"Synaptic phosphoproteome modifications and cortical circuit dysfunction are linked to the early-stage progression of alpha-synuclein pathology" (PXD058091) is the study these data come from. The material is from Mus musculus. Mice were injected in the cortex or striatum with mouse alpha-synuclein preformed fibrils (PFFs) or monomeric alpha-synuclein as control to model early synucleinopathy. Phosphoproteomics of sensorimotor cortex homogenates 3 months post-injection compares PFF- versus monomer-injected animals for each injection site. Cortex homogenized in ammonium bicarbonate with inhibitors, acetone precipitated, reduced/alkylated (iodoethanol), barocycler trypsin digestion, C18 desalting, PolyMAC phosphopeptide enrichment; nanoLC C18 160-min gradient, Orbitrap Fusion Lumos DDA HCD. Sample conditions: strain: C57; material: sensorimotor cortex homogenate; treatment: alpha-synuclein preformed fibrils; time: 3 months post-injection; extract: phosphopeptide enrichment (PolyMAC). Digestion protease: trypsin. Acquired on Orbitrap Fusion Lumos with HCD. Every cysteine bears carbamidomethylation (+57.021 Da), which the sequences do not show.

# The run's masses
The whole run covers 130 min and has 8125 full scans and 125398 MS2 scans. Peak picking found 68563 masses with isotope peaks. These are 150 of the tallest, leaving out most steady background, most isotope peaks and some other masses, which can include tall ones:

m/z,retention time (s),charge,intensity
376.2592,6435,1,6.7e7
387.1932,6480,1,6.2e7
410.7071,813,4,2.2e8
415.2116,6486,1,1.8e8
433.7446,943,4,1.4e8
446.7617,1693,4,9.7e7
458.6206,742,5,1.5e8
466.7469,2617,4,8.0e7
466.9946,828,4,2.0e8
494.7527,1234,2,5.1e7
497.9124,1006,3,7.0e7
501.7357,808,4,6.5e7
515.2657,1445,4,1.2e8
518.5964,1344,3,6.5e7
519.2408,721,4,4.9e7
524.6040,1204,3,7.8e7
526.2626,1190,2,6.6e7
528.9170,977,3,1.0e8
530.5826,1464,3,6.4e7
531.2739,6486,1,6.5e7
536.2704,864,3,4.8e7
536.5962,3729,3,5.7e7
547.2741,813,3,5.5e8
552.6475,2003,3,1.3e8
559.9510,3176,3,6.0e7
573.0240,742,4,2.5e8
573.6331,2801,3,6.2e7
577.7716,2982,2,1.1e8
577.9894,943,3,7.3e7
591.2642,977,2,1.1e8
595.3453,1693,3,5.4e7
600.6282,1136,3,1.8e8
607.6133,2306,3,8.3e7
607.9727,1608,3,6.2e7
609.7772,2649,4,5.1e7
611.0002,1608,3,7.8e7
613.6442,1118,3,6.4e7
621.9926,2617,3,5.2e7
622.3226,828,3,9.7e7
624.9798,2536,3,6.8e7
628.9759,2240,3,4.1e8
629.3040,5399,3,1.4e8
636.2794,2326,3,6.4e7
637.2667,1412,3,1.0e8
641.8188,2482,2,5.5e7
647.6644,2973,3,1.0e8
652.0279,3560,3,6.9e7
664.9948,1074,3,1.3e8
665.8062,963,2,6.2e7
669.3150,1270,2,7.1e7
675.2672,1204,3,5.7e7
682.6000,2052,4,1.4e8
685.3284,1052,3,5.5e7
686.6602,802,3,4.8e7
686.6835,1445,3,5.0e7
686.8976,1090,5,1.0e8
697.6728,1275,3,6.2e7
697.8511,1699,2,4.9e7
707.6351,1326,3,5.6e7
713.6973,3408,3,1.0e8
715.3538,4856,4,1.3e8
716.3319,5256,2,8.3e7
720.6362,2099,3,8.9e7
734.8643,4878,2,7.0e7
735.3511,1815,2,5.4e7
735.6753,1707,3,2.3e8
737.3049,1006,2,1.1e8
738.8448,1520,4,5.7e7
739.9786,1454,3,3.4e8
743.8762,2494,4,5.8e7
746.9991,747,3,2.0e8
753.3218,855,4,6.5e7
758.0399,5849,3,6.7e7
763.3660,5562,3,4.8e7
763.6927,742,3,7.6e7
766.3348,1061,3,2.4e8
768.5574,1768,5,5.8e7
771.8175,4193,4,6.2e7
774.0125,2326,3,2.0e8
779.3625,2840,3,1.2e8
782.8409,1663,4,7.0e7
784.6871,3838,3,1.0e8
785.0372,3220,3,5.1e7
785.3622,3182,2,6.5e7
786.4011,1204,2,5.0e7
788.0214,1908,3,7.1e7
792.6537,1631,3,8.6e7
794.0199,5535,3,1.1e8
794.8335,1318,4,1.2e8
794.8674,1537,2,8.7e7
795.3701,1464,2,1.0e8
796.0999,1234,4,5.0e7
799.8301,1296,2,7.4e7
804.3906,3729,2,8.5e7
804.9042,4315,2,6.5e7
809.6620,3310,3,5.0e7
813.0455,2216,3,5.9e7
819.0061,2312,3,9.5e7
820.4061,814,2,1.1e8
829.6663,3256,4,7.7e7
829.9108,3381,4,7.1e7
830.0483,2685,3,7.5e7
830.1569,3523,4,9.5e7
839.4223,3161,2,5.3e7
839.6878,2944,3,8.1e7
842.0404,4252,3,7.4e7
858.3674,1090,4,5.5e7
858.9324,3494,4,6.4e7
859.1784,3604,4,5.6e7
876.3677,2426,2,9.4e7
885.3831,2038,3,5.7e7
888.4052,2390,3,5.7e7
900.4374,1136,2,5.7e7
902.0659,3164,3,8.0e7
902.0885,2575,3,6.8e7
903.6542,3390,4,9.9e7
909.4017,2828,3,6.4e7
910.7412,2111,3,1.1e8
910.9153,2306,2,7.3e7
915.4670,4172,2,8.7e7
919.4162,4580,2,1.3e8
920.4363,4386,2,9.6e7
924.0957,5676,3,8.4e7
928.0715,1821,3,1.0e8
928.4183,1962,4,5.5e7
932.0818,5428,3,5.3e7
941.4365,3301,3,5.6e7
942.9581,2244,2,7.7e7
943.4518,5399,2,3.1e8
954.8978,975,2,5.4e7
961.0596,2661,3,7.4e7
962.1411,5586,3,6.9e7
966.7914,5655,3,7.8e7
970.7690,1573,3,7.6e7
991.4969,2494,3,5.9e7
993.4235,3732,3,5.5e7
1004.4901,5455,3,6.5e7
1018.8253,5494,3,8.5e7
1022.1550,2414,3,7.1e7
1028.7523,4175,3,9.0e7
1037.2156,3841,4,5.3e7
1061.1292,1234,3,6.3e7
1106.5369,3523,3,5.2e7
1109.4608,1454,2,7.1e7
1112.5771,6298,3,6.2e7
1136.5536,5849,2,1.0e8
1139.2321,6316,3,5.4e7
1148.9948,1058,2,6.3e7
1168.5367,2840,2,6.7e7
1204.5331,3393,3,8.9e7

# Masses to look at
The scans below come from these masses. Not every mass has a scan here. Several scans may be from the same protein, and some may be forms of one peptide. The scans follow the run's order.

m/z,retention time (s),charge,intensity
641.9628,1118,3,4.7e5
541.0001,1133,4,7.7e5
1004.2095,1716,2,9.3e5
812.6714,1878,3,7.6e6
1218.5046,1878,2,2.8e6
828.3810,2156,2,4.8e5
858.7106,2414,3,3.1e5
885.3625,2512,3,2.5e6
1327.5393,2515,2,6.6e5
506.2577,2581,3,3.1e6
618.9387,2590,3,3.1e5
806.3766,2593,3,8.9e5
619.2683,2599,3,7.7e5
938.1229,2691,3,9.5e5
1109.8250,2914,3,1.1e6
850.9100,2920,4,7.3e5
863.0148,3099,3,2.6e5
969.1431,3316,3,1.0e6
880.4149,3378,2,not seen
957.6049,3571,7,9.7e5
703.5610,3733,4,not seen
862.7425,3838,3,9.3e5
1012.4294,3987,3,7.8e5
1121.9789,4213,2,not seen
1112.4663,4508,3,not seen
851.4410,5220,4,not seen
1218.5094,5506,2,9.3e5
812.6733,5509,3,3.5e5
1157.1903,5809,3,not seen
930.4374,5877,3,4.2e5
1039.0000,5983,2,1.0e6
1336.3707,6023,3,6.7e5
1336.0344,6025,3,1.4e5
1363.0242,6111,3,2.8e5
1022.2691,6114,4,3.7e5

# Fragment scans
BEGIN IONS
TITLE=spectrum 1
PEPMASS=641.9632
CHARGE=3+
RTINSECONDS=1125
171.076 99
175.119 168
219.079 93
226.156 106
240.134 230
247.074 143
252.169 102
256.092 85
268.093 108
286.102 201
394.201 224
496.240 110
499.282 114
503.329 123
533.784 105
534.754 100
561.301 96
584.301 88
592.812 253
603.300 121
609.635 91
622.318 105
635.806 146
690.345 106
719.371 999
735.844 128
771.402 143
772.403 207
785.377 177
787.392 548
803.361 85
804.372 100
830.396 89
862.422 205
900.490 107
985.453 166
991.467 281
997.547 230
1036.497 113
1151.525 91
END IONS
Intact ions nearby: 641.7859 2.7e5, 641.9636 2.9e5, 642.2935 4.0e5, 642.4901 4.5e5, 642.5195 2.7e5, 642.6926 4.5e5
Marked peaks: 175.119 y1 | 561.301 y4 | 690.345 y5 | 787.392 y6 | 394.201 y6(2+) | 985.453 y8-98 | 240.134 b2-18
Best match: EKVAENGLES[+79.9663]PEKEER 90%
Source protein: Serine/threonine-protein kinase LMTK3 (Lmtk3, Q5XJV6)

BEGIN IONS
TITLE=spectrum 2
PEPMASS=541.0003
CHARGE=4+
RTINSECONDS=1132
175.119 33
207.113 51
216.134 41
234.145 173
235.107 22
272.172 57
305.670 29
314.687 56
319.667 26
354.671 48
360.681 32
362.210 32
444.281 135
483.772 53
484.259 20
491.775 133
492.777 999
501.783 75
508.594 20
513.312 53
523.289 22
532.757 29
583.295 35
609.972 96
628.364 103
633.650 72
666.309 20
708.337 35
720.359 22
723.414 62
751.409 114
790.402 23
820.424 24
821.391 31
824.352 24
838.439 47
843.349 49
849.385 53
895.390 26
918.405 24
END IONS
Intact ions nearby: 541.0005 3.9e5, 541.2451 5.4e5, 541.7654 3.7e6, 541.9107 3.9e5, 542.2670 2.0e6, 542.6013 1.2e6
Marked peaks: 175.119 y1 | 272.172 y2 | 583.295 y5 | 666.309 y12(2+) | 821.391 y15(2+)
Best match: GPTPS[+79.9663]PVNEQSSAFVHSSPR 55%; else GPT[+79.9663]PSPVNEQSSAFVHSSPR 25%
The peaks do not settle the modification site.
Source protein: Junctional cadherin 5-associated protein (Jcad, Q5DTX6), if the peptide is right

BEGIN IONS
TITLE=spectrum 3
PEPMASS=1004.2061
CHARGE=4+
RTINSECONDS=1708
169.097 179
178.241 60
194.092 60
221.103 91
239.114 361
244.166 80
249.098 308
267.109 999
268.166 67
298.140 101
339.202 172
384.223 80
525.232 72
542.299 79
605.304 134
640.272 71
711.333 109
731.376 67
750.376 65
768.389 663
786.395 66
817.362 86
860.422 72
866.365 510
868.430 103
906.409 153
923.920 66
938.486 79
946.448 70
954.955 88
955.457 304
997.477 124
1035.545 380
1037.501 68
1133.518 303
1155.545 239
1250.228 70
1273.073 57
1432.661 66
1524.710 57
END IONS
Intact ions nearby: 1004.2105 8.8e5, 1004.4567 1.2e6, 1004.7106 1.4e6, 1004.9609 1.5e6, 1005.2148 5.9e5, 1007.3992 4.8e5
Marked peaks: 244.166 y2 | 640.272 y6 | 866.365 y8 | 1133.518 y11 | 267.109 b2 | 605.304 b5 | 860.422 b8 | 997.477 b9 | 711.333 b13(2+) | 923.920 b18(2+) | 384.223 y4-98 | 542.299 y6-98 | 768.389 y8-98 | 938.486 y10-98 | 1035.545 y11-98 | 817.362 y17-18(2+) | 249.098 b2-18 | 1432.661 b29-17(2+) | 239.114 a2 | 169.097 int PA | 268.166 int PAV | 298.140 int AEP | 339.202 int PLQ
Best match: HEPLQPSAHHSAEPAEAGKAETSESSGSAPAVPEASAS[+79.9663]PK 85%
Source protein: Methyl-CpG-binding protein 2 (Mecp2, Q9Z2D6)

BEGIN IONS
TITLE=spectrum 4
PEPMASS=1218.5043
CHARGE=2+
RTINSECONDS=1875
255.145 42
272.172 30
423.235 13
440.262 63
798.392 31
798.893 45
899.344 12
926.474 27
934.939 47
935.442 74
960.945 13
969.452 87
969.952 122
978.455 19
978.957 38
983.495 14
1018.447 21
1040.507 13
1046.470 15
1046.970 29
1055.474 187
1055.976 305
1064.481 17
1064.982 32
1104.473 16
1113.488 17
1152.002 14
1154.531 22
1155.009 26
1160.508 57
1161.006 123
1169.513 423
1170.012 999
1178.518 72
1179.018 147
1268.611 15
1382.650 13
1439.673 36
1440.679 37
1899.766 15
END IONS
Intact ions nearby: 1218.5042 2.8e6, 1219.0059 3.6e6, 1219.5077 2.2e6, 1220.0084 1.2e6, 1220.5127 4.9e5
Marked peaks: 272.172 y2 | 440.262 y4 | 926.474 y9 | 983.495 y10 | 1040.507 y11 | 1268.611 y15 | 1382.650 y17 | 1439.673 y18 | 798.392 y19(2+) | 934.939 y22(2+) | 1018.447 y23(2+) | 1104.473 y25(2+) | 255.145 y2-17 | 423.235 y4-17 | 969.452 y23-98(2+) | 1055.474 y25-98(2+) | 899.344 b9-98 | 1169.513 precursor-98(2+) | 798.893 y19(2+) 13C | 935.442 y22(2+) 13C | 969.952 y23-98(2+) 13C | 1055.976 y25-98(2+) 13C | 1170.012 precursor-98(2+) 13C | 1440.679 y18 13C
Best match: [+42.0106]-ADGDS[+79.9663]GSERGGGGGGGGGPGGFQPAPR 85%
Source protein: Transcriptional regulator protein Pur-beta (Purb, O35295)

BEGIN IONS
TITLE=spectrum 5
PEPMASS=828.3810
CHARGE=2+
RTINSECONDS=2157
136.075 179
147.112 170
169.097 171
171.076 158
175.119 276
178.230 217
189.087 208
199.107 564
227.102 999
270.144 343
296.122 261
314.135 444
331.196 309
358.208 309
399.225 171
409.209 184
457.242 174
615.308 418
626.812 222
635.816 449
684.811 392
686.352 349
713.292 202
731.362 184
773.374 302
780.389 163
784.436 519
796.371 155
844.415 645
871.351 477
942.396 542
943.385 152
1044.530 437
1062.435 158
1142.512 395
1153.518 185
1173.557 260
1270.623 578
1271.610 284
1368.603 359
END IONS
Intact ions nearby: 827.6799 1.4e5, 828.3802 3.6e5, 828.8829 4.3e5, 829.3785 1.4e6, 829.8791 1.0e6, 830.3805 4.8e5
Marked peaks: 147.112 y1 | 331.196 y3 | 713.292 y7 | 871.351 y9 | 942.396 y10 | 1142.512 y12 | 1368.603 y14 | 684.811 y14(2+) | 189.087 b2 | 457.242 y5-98 | 615.308 y7-98 | 686.352 y8-98 | 773.374 y9-98 | 844.415 y10-98 | 1044.530 y12-98 | 1173.557 y13-98 | 1270.623 y14-98 | 635.816 y14-98(2+) | 171.076 b2-18 | 270.144 b3-18 | 199.107 int PE-28 | 227.102 int PE | 296.122 int PES-18 | 314.135 int PES
Best match: TSVPESIASAGTGS[+79.9663]PSK 95%
Source protein: LIM and calponin homology domains-containing protein 1 (Limch1, Q3UH68)

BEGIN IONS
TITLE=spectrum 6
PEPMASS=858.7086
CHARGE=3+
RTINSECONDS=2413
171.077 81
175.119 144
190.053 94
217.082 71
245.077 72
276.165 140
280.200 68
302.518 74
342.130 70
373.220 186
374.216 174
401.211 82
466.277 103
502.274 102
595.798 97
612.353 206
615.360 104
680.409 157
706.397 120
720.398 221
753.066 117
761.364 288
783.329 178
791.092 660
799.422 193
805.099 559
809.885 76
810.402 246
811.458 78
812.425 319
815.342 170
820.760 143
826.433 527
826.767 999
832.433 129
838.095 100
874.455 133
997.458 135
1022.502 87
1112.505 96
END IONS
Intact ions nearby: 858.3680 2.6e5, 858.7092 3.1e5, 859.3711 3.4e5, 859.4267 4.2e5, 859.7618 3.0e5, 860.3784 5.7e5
Marked peaks: 175.119 y1 | 374.216 y3 | 502.274 y4 | 615.360 y5 | 874.455 y7 | 783.329 b7 | 997.458 b9
Best match: RPSPDDDLTDEDNDDMQLQAQR 90%
Source protein: E3 ubiquitin-protein ligase NEDD4 (Nedd4, P46935)

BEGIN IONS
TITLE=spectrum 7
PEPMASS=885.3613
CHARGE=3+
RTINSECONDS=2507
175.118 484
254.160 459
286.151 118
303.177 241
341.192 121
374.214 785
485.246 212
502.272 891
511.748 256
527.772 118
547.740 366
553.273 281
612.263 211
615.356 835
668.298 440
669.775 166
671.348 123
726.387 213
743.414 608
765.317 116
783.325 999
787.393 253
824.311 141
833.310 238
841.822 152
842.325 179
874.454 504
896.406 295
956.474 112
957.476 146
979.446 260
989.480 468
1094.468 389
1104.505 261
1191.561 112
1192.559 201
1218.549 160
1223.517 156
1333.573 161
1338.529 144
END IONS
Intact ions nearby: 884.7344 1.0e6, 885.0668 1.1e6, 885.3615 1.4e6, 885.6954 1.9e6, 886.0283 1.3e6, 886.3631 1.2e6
Compared with scan 6, the neutral mass is about 79.96 Da heavier. The peaks in common include that scan's b7, y1, y3, y4, y5 and y7.
Marked peaks: 175.118 y1 | 303.177 y2 | 374.214 y3 | 502.272 y4 | 615.356 y5 | 743.414 y6 | 874.454 y7 | 989.480 y8 | 1104.505 y9 | 1218.549 y10 | 1333.573 y11 | 254.160 b2 | 341.192 b3 | 553.273 b5 | 668.298 b6 | 783.325 b7 | 896.406 b8 | 286.151 y2-17 | 485.246 y4-17 | 726.387 y6-17 | 765.317 b7-18 | 979.446 b9-98 | 1094.468 b10-98 | 547.740 b10-98(2+) | 1223.517 b11-98 | 612.263 b11-98(2+) | 1338.529 b12-98 | 669.775 b12-98(2+) | 841.822 b15-98(2+) | 842.325 b15-98(2+) 13C
Best match: RPSPDDDLT[+79.9663]DEDNDDMQLQAQR 99%
Source protein: E3 ubiquitin-protein ligase NEDD4 (Nedd4, P46935)

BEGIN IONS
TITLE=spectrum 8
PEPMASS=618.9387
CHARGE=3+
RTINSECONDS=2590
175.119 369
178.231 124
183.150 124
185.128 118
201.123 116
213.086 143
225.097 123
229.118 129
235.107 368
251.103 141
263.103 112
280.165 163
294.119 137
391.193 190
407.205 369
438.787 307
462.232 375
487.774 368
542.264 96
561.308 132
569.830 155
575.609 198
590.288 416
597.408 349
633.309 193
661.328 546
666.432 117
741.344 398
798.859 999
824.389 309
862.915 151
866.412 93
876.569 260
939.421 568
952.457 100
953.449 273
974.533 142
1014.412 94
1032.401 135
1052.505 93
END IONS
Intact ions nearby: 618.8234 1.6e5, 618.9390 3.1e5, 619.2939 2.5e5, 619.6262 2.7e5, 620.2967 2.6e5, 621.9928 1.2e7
Marked peaks: 175.119 y1 | 391.193 y3 | 462.232 y4 | 590.288 y5 | 661.328 y6 | 824.389 y7 | 939.421 y8 | 1052.505 y9 | 225.097 b2 | 294.119 b3-98 | 407.205 b4-98
Best match: SHS[+79.9663]LPNSLDYAQASER 80%; else SHSLPNS[+79.9663]LDYAQASER 15%; else S[+79.9663]HSLPNSLDYAQASER 5%
The peaks do not settle the modification site.
Source protein: Regulator of microtubule dynamics protein 3 (Rmdn3, Q3UJU9)

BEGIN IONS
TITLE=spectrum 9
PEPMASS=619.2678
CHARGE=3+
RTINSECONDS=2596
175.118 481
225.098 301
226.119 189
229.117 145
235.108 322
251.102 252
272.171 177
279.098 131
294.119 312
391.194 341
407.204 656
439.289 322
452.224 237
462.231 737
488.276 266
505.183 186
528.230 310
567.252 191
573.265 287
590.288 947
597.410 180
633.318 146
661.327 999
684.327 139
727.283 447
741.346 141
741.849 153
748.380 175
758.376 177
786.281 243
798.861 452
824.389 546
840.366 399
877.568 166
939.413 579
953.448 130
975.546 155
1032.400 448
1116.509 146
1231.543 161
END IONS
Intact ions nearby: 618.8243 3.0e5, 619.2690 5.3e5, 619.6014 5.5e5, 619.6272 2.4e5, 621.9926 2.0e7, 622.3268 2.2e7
Marked peaks: 175.118 y1 | 391.194 y3 | 462.231 y4 | 590.288 y5 | 661.327 y6 | 824.389 y7 | 939.413 y8 | 225.098 b2 | 1032.400 b9 | 573.265 y5-17 | 294.119 b3-18 | 407.204 b4-18 | 786.281 b7-18 | 229.117 int LD | 235.108 int YA | 251.102 int DY-28 | 279.098 int DY
Best match: SHSLPN[+0.9840]S[+79.9663]LDYAQASER 70%; else SHS[+79.9663]LPNSLDYAQASER at M+1 15%
Source protein: Regulator of microtubule dynamics protein 3 (Rmdn3, Q3UJU9)

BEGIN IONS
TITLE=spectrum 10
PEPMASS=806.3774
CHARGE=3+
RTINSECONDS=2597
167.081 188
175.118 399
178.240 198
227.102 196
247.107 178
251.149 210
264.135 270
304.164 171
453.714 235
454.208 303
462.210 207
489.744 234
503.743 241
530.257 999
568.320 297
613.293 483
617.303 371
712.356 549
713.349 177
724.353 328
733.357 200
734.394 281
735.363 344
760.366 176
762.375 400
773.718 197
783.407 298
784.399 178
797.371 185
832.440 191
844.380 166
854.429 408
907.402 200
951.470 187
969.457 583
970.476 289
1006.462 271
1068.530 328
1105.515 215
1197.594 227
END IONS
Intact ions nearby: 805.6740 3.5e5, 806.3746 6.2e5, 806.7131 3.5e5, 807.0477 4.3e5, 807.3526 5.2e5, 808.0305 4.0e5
Marked peaks: 175.118 y1 | 304.164 y2 | 530.257 y4 | 844.380 y15(2+) | 969.457 y17(2+) | 733.357 b13(2+) | 613.293 y5-98 | 783.407 y7-98 | 854.429 y8-98 | 1068.530 y10-98 | 907.402 b8-17 | 453.714 b8-18(2+) | 454.208 b8-17(2+) | 1006.462 b9-17 | 503.743 b9-17(2+) | 617.303 b11-18(2+) | 724.353 b13-18(2+) | 760.366 b14-17(2+) | 264.135 a2 | 773.718 precursor-98(3+) | 227.102 int PE | 251.149 int IH
Best match: QYTSIHHGVVEVDAAVT[+79.9663]PEER 99%
Source protein: Amyloid-beta precursor protein (App, P12023)

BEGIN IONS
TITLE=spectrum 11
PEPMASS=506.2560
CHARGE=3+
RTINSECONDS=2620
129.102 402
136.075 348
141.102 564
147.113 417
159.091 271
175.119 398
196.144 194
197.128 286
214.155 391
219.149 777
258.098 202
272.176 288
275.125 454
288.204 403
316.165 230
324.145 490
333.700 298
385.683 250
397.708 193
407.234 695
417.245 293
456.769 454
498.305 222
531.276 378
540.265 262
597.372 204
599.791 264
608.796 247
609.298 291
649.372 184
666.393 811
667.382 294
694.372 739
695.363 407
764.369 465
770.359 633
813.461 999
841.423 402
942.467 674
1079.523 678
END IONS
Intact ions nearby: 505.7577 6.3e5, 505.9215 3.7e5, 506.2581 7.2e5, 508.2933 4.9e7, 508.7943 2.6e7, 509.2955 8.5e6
Marked peaks: no ion series assigned
Best match: none found

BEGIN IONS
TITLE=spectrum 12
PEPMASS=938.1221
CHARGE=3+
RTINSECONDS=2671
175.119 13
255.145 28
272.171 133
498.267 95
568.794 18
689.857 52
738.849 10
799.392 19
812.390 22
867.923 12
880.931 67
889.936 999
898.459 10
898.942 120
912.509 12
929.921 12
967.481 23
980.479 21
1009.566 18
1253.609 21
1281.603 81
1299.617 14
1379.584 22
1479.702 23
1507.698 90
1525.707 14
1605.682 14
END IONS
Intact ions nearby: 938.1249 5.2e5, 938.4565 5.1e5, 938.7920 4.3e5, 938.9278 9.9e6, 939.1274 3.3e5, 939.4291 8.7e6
Marked peaks: 175.119 y1 | 912.509 y8 | 1009.566 y9 | 867.923 y16(2+)
Best match: QDAIGKPPPSSTSAGNQS[+79.9663]PPETPVLTR 40%; else QDAIGKPPPSSTS[+79.9663]AGNQSPPETPVLTR 5%; else QDAIGKPPPS[+79.9663]STSAGNQSPPETPVLTR 5%; else QDAIGKPPPSS[+79.9663]TSAGNQSPPETPVLTR 5%
The peaks do not settle the modification site.
Source protein: Protein kinase C binding protein 1 (Zmynd8, Q80Y82), if the peptide is right

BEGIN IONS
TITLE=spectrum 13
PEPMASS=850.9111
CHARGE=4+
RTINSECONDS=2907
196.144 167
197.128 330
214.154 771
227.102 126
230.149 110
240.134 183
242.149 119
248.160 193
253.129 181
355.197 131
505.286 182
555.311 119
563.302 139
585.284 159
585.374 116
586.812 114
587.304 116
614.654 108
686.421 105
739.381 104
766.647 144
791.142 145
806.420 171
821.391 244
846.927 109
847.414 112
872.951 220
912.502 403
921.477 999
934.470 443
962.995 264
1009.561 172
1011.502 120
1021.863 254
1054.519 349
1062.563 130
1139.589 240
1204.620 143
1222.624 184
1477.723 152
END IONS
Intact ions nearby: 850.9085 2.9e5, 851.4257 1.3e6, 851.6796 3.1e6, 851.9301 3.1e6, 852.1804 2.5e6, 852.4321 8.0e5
Marked peaks: 585.374 y5 | 686.421 y6 | 912.502 y8 | 1009.561 y9 | 505.286 y9(2+) | 197.128 b2
Best match: VPS[+79.9663]PKQDAIGKPPPSSTSAGNQS[+79.9663]PPETPVLTR 30%
Source protein: Protein kinase C binding protein 1 (Zmynd8, Q80Y82), if the peptide is right

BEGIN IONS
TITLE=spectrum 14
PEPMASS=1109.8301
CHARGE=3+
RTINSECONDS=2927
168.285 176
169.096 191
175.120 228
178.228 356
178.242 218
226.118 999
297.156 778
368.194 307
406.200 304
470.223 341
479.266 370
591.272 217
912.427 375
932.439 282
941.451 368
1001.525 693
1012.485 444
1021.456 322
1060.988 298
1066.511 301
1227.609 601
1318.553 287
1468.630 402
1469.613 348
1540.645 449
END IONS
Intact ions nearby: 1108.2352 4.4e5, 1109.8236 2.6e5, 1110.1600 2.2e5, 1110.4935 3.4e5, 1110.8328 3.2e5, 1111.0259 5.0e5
Marked peaks: 591.272 y5 | 1001.525 y9 | 1227.609 y11 | 169.096 b2 | 297.156 b3 | 368.194 b4 | 941.451 y18-98(2+)
Best match: APQASICSDVDGFPTSQATS[+79.9663]PEPGKKDEEAK 45%; else APQASICSDVDGFPTS[+79.9663]QATSPEPGKKDEEAK 5%
The peaks do not settle the modification site.
Source protein: Junctional cadherin 5-associated protein (Jcad, Q5DTX6), if the peptide is right

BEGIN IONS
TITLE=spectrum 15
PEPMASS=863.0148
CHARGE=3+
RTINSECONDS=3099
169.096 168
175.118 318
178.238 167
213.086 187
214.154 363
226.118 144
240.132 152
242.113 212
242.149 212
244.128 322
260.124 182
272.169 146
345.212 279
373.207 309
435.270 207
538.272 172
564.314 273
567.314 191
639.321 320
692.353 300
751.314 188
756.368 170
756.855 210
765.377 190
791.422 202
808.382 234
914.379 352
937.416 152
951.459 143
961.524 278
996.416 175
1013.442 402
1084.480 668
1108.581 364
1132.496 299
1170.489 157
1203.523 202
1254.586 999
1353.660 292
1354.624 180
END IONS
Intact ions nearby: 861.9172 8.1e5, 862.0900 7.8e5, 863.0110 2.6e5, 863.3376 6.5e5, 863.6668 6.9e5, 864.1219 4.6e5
Marked peaks: no ion series assigned
Best match: unknown

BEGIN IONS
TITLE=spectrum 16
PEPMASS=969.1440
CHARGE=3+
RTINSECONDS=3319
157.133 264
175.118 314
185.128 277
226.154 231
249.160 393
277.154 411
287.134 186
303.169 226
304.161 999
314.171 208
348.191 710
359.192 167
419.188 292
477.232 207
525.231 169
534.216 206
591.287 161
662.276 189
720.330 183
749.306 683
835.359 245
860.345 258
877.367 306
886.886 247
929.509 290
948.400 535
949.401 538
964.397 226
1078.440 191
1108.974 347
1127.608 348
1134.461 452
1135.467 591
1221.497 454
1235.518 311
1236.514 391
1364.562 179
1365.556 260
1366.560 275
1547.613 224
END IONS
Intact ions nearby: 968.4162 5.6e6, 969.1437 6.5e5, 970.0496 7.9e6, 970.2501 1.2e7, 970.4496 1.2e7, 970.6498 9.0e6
Marked peaks: 359.192 y3 | 929.509 y8 | 1127.608 y10 | 287.134 b3
Best match: TGQAGSLSGSPKPFS[+79.9663]PQAPTPIMTKPDK 35%; else TGQAGSLSGS[+79.9663]PKPFSPQAPTPIMTKPDK 15%
The peaks do not settle the modification site.
Source protein: Protein kinase C binding protein 1 (Zmynd8, Q80Y82), if the peptide is right

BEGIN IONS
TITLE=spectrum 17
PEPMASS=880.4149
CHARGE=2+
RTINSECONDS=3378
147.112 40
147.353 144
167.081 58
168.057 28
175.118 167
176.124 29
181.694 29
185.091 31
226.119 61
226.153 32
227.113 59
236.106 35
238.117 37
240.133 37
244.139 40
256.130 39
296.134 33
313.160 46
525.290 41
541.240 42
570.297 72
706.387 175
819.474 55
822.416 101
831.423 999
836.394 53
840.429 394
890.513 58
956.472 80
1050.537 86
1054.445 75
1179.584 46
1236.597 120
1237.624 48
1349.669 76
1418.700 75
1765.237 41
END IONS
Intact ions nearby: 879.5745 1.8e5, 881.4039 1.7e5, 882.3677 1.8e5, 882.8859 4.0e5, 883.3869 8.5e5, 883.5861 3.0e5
Marked peaks: 175.118 y1 | 706.387 y6 | 819.474 y7 | 890.513 y8 | 1050.537 y9 | 1179.584 y10 | 1236.597 y11 | 1349.669 y12 | 244.139 b2 | 1054.445 b9 | 1418.700 y13-98 | 227.113 b2-17 | 313.160 b3-98 | 956.472 b9-98 | 831.423 precursor-98(2+) | 167.081 int PS-18 | 185.091 int PS | 238.117 int PSA-18 | 256.130 int PSA
Best match: SRS[+79.9663]IGECALPSAYIR 98%
Source protein: Garnl1 protein (Ralgapa1, B7ZNA3)

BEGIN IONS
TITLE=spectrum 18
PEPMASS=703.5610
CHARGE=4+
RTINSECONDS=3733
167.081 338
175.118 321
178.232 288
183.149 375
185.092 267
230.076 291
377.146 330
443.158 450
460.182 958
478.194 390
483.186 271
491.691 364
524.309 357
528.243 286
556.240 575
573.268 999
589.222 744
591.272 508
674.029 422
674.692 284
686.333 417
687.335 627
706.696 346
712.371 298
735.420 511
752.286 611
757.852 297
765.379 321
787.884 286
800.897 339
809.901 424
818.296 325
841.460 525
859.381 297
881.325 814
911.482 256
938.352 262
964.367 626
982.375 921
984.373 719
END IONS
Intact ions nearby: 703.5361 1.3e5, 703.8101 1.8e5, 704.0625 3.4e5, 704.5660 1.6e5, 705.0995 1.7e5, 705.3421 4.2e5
Marked peaks: 528.243 y4 | 757.852 y13(2+) | 589.222 b5 | 752.286 b6 | 881.325 b7 | 982.375 b8 | 491.691 b8(2+) | 809.901 y15-98(2+) | 964.367 b8-18
Best match: SRDDDYETIAMSTMHTDVSKTS[+79.9663]LK 40%; else SRDDDYETIAMSTMHTDVSKT[+79.9663]SLK 25%; else SRDDDYETIAMS[+79.9663]TMHTDVSKTSLK 10%; else SRDDDYETIAMSTMHTDVS[+79.9663]KTSLK 5%
The peaks do not settle the modification site.
Source protein: Neuropeptide Y receptor type 1 (Npy1r, Q04573), if the peptide is right

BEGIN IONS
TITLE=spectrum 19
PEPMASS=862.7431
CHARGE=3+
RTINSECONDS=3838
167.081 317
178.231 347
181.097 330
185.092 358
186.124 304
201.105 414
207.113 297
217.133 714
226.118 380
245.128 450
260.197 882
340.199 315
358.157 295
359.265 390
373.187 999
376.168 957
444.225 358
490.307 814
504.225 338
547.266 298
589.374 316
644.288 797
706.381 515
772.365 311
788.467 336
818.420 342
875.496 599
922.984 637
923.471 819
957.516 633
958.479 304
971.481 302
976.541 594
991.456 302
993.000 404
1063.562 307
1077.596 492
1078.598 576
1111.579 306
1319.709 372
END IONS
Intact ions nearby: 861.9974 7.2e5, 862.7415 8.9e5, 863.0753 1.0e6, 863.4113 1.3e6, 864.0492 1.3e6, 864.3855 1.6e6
Marked peaks: 260.197 y2 | 359.265 y3 | 490.307 y4 | 589.374 y5 | 788.467 y7 | 875.496 y8 | 976.541 y9 | 1077.596 y10 | 1319.709 y14 | 922.984 y20(2+) | 376.168 b3 | 504.225 b4 | 993.000 y22-98(2+) | 358.157 b3-18 | 644.288 b6-98 | 201.105 a2 | 186.124 int GK | 217.133 int PF-28 | 245.128 int PF | 340.199 int PGGK | 373.187 int PFQ | 444.225 int PFQA | 1078.598 y10 13C
Best match: MPFQAS[+79.9663]PGGKGEGGGATTSAQVMVIK 90%
Source protein: Methyl-CpG-binding protein 2 (Mecp2, Q9Z2D6)

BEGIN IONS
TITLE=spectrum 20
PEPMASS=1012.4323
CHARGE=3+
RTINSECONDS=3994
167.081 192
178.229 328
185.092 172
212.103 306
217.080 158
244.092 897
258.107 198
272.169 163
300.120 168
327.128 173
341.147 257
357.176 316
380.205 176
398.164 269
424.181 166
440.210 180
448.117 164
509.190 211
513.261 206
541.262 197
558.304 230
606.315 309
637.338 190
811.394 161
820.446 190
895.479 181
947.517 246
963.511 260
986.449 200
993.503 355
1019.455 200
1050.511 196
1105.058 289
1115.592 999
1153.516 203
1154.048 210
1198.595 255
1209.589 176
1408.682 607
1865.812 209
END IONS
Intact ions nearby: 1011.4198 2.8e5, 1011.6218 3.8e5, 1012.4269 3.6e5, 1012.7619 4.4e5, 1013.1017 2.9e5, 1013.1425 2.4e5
Marked peaks: 606.315 y5 | 820.446 y7 | 1050.511 y9 | 1408.682 y12 | 258.107 b3 | 1865.812 y16-17 | 1153.516 y21-18(2+) | 1154.048 y21-17(2+) | 327.128 b4-18 | 398.164 b5-18
Best match: GAESAES[+79.9663]ADAAIMNNDPNFTETIDESKK 40%; else GAES[+79.9663]AESADAAIMNNDPNFTETIDESKK 20%
The peaks do not settle the modification site.
Source protein: Contactin-associated protein-like 2 (Cntnap2, Q9CPW0), if the peptide is right

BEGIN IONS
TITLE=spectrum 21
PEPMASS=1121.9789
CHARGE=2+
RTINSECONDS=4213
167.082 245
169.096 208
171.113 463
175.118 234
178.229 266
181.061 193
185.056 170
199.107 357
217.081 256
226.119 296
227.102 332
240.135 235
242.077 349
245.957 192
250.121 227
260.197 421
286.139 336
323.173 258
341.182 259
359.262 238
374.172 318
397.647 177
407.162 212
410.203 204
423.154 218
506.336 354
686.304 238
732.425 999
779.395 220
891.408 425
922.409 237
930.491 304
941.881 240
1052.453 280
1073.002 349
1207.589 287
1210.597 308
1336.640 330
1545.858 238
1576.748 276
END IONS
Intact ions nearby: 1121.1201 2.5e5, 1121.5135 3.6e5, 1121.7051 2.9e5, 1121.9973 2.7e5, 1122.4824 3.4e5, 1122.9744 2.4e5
Marked peaks: 260.197 y2 | 359.262 y3 | 506.336 y4 | 732.425 y6 | 171.113 b2 | 286.139 b3 | 930.491 y8-98 | 1207.589 y10-98 | 1336.640 y11-98 | 374.172 int PEF
Best match: AVDSGYDTENYES[+79.9663]PEFVLK 99%
Source protein: Serine/threonine-protein kinase LMTK1 (Aatk, Q80YE4)

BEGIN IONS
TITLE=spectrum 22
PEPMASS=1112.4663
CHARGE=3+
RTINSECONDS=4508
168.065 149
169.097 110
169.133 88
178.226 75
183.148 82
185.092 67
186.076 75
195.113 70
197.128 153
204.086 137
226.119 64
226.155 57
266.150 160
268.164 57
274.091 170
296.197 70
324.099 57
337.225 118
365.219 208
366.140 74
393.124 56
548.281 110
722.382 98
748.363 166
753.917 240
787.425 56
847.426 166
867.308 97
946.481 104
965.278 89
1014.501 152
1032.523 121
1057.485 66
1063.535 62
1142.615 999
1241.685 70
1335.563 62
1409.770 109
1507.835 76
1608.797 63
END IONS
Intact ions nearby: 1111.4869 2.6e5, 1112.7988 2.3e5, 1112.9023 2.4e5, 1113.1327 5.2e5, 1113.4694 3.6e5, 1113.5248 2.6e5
Marked peaks: 548.281 y5 | 748.363 y7 | 847.426 y8 | 946.481 y9 | 1142.615 y11 | 1241.685 y12 | 1409.770 y14 | 753.917 y15(2+) | 324.099 b2 | 393.124 b3-98 | 169.097 int PA | 169.133 int VP-28 | 195.113 int PP | 197.128 int VP | 266.150 int PPA | 268.164 int PAV | 296.197 int VPV | 365.219 int PPAV
Best match: CYS[+79.9663]VQEPS[+79.9663]EDSEEEPPAVPVVVAESQSAR 40%; else CYS[+79.9663]VQEPSEDS[+79.9663]EEEPPAVPVVVAESQSAR 35%; else CYSVQEPS[+79.9663]EDS[+79.9663]EEEPPAVPVVVAESQSAR 15%
The peaks do not settle the modification site.
Source protein: Serine/threonine-protein kinase LMTK1 (Aatk, Q80YE4)

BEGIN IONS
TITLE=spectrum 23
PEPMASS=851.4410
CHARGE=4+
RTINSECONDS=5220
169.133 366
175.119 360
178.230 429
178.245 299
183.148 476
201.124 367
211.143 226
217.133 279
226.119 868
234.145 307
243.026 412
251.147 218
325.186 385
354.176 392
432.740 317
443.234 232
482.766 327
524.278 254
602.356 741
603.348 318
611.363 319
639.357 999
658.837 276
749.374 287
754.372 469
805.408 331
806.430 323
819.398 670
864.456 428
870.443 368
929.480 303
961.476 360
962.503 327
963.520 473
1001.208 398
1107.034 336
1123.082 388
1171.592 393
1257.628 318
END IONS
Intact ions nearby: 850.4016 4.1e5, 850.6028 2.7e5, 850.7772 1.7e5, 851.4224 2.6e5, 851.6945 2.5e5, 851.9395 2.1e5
Marked peaks: 234.145 y2 | 602.356 y6 | 961.476 y10 | 443.234 b5 | 639.357 b7 | 864.456 b10 | 432.740 b10(2+) | 963.520 b11 | 611.363 a7 | 226.119 int AGP | 325.186 int AGPV
Best match: RASAGPVPGAVVIAEGLHPSLPS[+79.9663]PTGNSTPLGTSK 35%; else RASAGPVPGAVVIAEGLHPS[+79.9663]LPSPTGNSTPLGTSK 15%
The peaks do not settle the modification site.
Source protein: TBC1 domain family member 10B (Tbc1d10b, Q8BHL3), if the peptide is right

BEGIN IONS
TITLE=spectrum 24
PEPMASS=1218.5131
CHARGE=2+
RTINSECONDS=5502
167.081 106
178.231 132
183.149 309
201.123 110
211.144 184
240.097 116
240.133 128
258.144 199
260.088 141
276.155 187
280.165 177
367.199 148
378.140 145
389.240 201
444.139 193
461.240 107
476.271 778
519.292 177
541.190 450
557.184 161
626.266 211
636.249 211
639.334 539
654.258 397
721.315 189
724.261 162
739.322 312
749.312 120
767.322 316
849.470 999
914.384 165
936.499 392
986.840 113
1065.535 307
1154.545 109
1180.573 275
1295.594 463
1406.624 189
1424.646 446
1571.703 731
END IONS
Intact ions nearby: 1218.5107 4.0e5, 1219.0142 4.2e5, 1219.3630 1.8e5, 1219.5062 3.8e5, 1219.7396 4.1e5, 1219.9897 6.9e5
Marked peaks: 276.155 y2 | 389.240 y3 | 476.271 y4 | 639.334 y5 | 849.470 y7 | 936.499 y8 | 1065.535 y9 | 1180.573 y10 | 1295.594 y11 | 1424.646 y12 | 1571.703 y13 | 258.144 y2-18 | 1406.624 y12-18 | 240.097 b3-18 | 557.184 b6-98 | 767.322 b8-98 | 914.384 b9-98 | 183.149 int PI-28 | 201.123 int SL | 211.144 int PI | 260.088 int SGD | 378.140 int S[+79.9663]PI | 461.240 int SPLY
Best match: [+42.0106]-ASGDDS[+79.9663]PIFEDDESPLYSLEK 85%
Source protein: Fas apoptotic inhibitory molecule 1 (Faim, D3Z3C1)

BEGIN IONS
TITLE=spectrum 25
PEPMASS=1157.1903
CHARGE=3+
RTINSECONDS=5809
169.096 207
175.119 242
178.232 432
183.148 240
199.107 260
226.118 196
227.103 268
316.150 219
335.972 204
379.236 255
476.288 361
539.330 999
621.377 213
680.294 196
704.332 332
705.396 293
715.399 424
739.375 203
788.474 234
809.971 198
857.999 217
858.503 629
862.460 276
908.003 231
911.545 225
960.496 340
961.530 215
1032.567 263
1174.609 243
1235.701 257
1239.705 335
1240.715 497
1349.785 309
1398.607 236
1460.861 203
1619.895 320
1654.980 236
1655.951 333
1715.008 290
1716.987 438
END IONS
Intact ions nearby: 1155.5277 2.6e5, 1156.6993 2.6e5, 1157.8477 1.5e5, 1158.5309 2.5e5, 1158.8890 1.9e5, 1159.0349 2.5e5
Marked peaks: no ion series assigned
Best match: no peptide assigned

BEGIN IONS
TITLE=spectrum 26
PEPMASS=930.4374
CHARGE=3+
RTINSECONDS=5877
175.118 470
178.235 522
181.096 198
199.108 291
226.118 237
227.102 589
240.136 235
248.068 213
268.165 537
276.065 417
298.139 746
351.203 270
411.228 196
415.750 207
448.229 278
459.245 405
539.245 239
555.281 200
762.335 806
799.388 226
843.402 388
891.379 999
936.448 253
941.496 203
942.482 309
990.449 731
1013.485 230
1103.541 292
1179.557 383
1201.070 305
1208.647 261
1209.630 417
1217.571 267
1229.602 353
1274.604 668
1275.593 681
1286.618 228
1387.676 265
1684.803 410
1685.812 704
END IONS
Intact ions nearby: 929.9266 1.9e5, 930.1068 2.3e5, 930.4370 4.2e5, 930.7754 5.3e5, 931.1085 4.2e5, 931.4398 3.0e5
Marked peaks: no ion series assigned
Best match: no confident match

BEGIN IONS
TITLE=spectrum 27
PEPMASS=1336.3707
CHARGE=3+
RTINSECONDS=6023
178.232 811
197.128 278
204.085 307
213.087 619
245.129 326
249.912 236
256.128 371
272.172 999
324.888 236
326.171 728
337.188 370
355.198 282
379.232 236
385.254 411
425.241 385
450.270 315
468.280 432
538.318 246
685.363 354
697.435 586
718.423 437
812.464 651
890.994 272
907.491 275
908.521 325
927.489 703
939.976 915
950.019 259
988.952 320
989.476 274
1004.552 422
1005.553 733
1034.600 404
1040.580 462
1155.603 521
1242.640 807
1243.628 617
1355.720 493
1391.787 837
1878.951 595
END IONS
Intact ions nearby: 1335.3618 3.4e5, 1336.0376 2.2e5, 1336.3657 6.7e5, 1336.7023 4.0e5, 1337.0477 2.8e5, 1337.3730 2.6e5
Marked peaks: 272.172 y2 | 385.254 y3 | 697.435 y6 | 812.464 y7 | 927.489 y8 | 1040.580 y9 | 1155.603 y10 | 1242.640 y11 | 1355.720 y12 | 988.952 y17(2+) | 256.128 b3 | 355.198 b4 | 468.280 b5 | 718.423 b7 | 1034.600 b10 | 1391.787 b13 | 908.521 b17(2+) | 1878.951 y17-98 | 939.976 y17-98(2+) | 337.188 b4-18 | 450.270 b5-18 | 197.128 int PV | 213.087 int PD | 245.129 int PF | 326.171 int LPD | 425.241 int PDIV
Best match: SAPVLIHTSKPFLPDIVLTPLS[+79.9663]DELSDIDDAQILPR at M+1 90%
Source protein: Garnl1 protein (Ralgapa1, B7ZNA3)

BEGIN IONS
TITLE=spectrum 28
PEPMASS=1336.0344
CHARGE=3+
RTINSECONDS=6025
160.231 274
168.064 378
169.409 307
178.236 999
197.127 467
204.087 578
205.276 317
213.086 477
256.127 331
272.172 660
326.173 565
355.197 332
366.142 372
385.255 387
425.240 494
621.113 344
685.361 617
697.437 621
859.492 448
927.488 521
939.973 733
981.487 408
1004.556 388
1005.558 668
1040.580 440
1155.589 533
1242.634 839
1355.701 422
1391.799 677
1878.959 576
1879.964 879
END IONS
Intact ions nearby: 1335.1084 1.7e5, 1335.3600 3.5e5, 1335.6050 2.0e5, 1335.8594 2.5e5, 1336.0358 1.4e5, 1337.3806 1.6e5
Marked peaks: 272.172 y2 | 385.255 y3 | 697.437 y6 | 927.488 y8 | 1040.580 y9 | 1155.589 y10 | 1242.634 y11 | 1355.701 y12 | 256.127 b3 | 355.197 b4 | 1391.799 b13 | 1878.959 y17-98 | 939.973 y17-98(2+) | 197.127 int PV | 213.086 int PD | 326.173 int LPD | 425.240 int PDIV | 1879.964 y17-98 13C
Best match: SAPVLIHTSKPFLPDIVLTPLS[+79.9663]DELSDIDDAQILPR 80%; else SAPVLIHTSKPFLPDIVLT[+79.9663]PLSDELSDIDDAQILPR 10%
The peaks do not settle the modification site.
Source protein: Garnl1 protein (Ralgapa1, B7ZNA3)

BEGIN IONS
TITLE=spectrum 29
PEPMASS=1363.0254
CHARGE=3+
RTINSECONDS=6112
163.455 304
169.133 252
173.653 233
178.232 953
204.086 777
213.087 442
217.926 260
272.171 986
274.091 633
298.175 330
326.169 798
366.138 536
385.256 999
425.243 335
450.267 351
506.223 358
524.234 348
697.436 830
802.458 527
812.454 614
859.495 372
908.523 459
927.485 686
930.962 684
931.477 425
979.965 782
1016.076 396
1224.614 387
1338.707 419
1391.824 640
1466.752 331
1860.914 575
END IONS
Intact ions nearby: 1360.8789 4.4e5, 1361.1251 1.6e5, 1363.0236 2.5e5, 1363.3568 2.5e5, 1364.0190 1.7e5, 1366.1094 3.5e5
Marked peaks: 272.171 y2 | 385.256 y3 | 697.436 y6 | 812.454 y7 | 927.485 y8 | 1391.824 b13 | 802.458 b15(2+) | 908.523 b17(2+) | 1224.614 y11-98 | 1466.752 y13-98 | 979.965 y17-98(2+) | 450.267 b5-18 | 213.087 int PD | 326.169 int LPD | 425.243 int PDIV
Best match: SAPVLIHTSKPFLPDIVLTPLS[+79.9663]DELS[+79.9663]DIDDAQILPR at M+1 70%; else SAPVLIHTSKPFLPDIVLT[+79.9663]PLSDELS[+79.9663]DIDDAQILPR at M+1 20%
The peaks do not settle the modification site.
Source protein: Garnl1 protein (Ralgapa1, B7ZNA3)

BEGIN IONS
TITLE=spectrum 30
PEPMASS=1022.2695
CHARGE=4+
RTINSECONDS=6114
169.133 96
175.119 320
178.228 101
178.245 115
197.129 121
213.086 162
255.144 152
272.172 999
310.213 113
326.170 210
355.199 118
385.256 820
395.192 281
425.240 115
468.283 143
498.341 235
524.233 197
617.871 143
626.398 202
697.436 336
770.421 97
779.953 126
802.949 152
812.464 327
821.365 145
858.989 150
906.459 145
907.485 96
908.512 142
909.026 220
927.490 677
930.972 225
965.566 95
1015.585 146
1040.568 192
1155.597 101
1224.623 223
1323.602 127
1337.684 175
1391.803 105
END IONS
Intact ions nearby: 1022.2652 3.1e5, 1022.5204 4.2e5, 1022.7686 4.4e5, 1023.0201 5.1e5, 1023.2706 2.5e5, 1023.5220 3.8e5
Marked peaks: 175.119 y1 | 272.172 y2 | 385.256 y3 | 498.341 y4 | 626.398 y5 | 697.436 y6 | 812.464 y7 | 927.490 y8 | 1040.568 y9 | 1155.597 y10 | 355.199 b4 | 468.283 b5 | 1391.803 b13 | 858.989 b16(2+) | 908.512 b17(2+) | 1015.585 b19(2+) | 255.144 y2-17 | 1224.623 y11-98 | 169.133 int PV-28 | 197.129 int PV | 213.086 int PD | 310.213 int PVL | 326.170 int LPD | 425.240 int PDIV
Best match: SAPVLIHTSKPFLPDIVLTPLS[+79.9663]DELS[+79.9663]DIDDAQILPR 65%; else SAPVLIHTSKPFLPDIVLT[+79.9663]PLSDELS[+79.9663]DIDDAQILPR 30%
The peaks do not settle the modification site.
Source protein: Garnl1 protein (Ralgapa1, B7ZNA3)

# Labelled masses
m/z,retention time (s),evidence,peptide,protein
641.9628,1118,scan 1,EKVAENGLES[+79.9663]PEKEER,Lmtk3
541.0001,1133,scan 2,GPTPS[+79.9663]PVNEQSSAFVHSSPR (uncertain),"Jcad, if the peptide is right"
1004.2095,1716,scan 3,HEPLQPSAHHSAEPAEAGKAETSESSGSAPAVPEASAS[+79.9663]PK,Mecp2
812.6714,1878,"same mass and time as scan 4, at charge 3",[+42.0106]-ADGDS[+79.9663]GSERGGGGGGGGGPGGFQPAPR,Purb
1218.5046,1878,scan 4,[+42.0106]-ADGDS[+79.9663]GSERGGGGGGGGGPGGFQPAPR,Purb
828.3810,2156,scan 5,TSVPESIASAGTGS[+79.9663]PSK,Limch1
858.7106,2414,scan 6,RPSPDDDLTDEDNDDMQLQAQR,Nedd4
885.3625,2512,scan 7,RPSPDDDLT[+79.9663]DEDNDDMQLQAQR,Nedd4
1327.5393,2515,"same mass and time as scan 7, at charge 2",RPSPDDDLT[+79.9663]DEDNDDMQLQAQR,Nedd4
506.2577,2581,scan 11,unlabelled,-
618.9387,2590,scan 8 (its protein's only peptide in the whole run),SHS[+79.9663]LPNSLDYAQASER (site uncertain),Rmdn3 (rests on one peptide)
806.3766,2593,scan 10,QYTSIHHGVVEVDAAVT[+79.9663]PEER,App
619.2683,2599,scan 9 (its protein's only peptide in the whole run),SHSLPN[+0.9840]S[+79.9663]LDYAQASER (modification uncertain),Rmdn3 (rests on one peptide)
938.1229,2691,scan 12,QDAIGKPPPSSTSAGNQS[+79.9663]PPETPVLTR (only a guess),"Zmynd8, if the peptide is right"
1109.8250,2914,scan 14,APQASICSDVDGFPTSQATS[+79.9663]PEPGKKDEEAK (only a guess),"Jcad, if the peptide is right"
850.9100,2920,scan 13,VPS[+79.9663]PKQDAIGKPPPSSTSAGNQS[+79.9663]PPETPVLTR (only a guess),"Zmynd8, if the peptide is right"
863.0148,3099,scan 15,unlabelled,-
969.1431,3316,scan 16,TGQAGSLSGSPKPFS[+79.9663]PQAPTPIMTKPDK (only a guess),"Zmynd8, if the peptide is right"
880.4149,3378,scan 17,SRS[+79.9663]IGECALPSAYIR,Ralgapa1
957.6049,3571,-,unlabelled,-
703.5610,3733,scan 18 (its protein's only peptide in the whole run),SRDDDYETIAMSTMHTDVSKTS[+79.9663]LK (only a guess),"Npy1r, if the peptide is right (rests on one peptide)"
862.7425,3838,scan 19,MPFQAS[+79.9663]PGGKGEGGGATTSAQVMVIK,Mecp2
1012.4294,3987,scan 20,GAESAES[+79.9663]ADAAIMNNDPNFTETIDESKK (only a guess),"Cntnap2, if the peptide is right"
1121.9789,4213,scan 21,AVDSGYDTENYES[+79.9663]PEFVLK,Aatk
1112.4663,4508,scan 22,CYS[+79.9663]VQEPS[+79.9663]EDSEEEPPAVPVVVAESQSAR (site uncertain),Aatk
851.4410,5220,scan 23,RASAGPVPGAVVIAEGLHPSLPS[+79.9663]PTGNSTPLGTSK (only a guess),"Tbc1d10b, if the peptide is right"
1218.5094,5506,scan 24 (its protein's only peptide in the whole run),[+42.0106]-ASGDDS[+79.9663]PIFEDDESPLYSLEK,Faim (rests on one peptide)
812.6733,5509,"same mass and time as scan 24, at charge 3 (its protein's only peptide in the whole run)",[+42.0106]-ASGDDS[+79.9663]PIFEDDESPLYSLEK,Faim (rests on one peptide)
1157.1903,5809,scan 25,unlabelled,-
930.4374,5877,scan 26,unlabelled,-
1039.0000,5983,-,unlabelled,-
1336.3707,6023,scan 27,SAPVLIHTSKPFLPDIVLTPLS[+79.9663]DELSDIDDAQILPR at M+1,Ralgapa1
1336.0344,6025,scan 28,SAPVLIHTSKPFLPDIVLTPLS[+79.9663]DELSDIDDAQILPR (site uncertain),Ralgapa1
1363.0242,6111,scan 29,SAPVLIHTSKPFLPDIVLTPLS[+79.9663]DELS[+79.9663]DIDDAQILPR at M+1 (site uncertain),Ralgapa1
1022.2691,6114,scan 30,SAPVLIHTSKPFLPDIVLTPLS[+79.9663]DELS[+79.9663]DIDDAQILPR (site uncertain),Ralgapa1

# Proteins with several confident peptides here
- Scans 3 and 19: 2 peptides of Methyl-CpG-binding protein 2 (Mecp2, Q9Z2D6). These scans cover residues 43-82 and 224-249 of its 484 residues.
- Scans 17, 27, 28, 29 and 30: 2 peptides of Garnl1 protein (Ralgapa1, B7ZNA3). These scans cover residues 758-772 and 776-811 of its 2082 residues.
- Scans 21 and 22: 2 peptides of Serine/threonine-protein kinase LMTK1 (Aatk, Q80YE4). These scans cover residues 938-956 and 1168-1196 of its 1365 residues.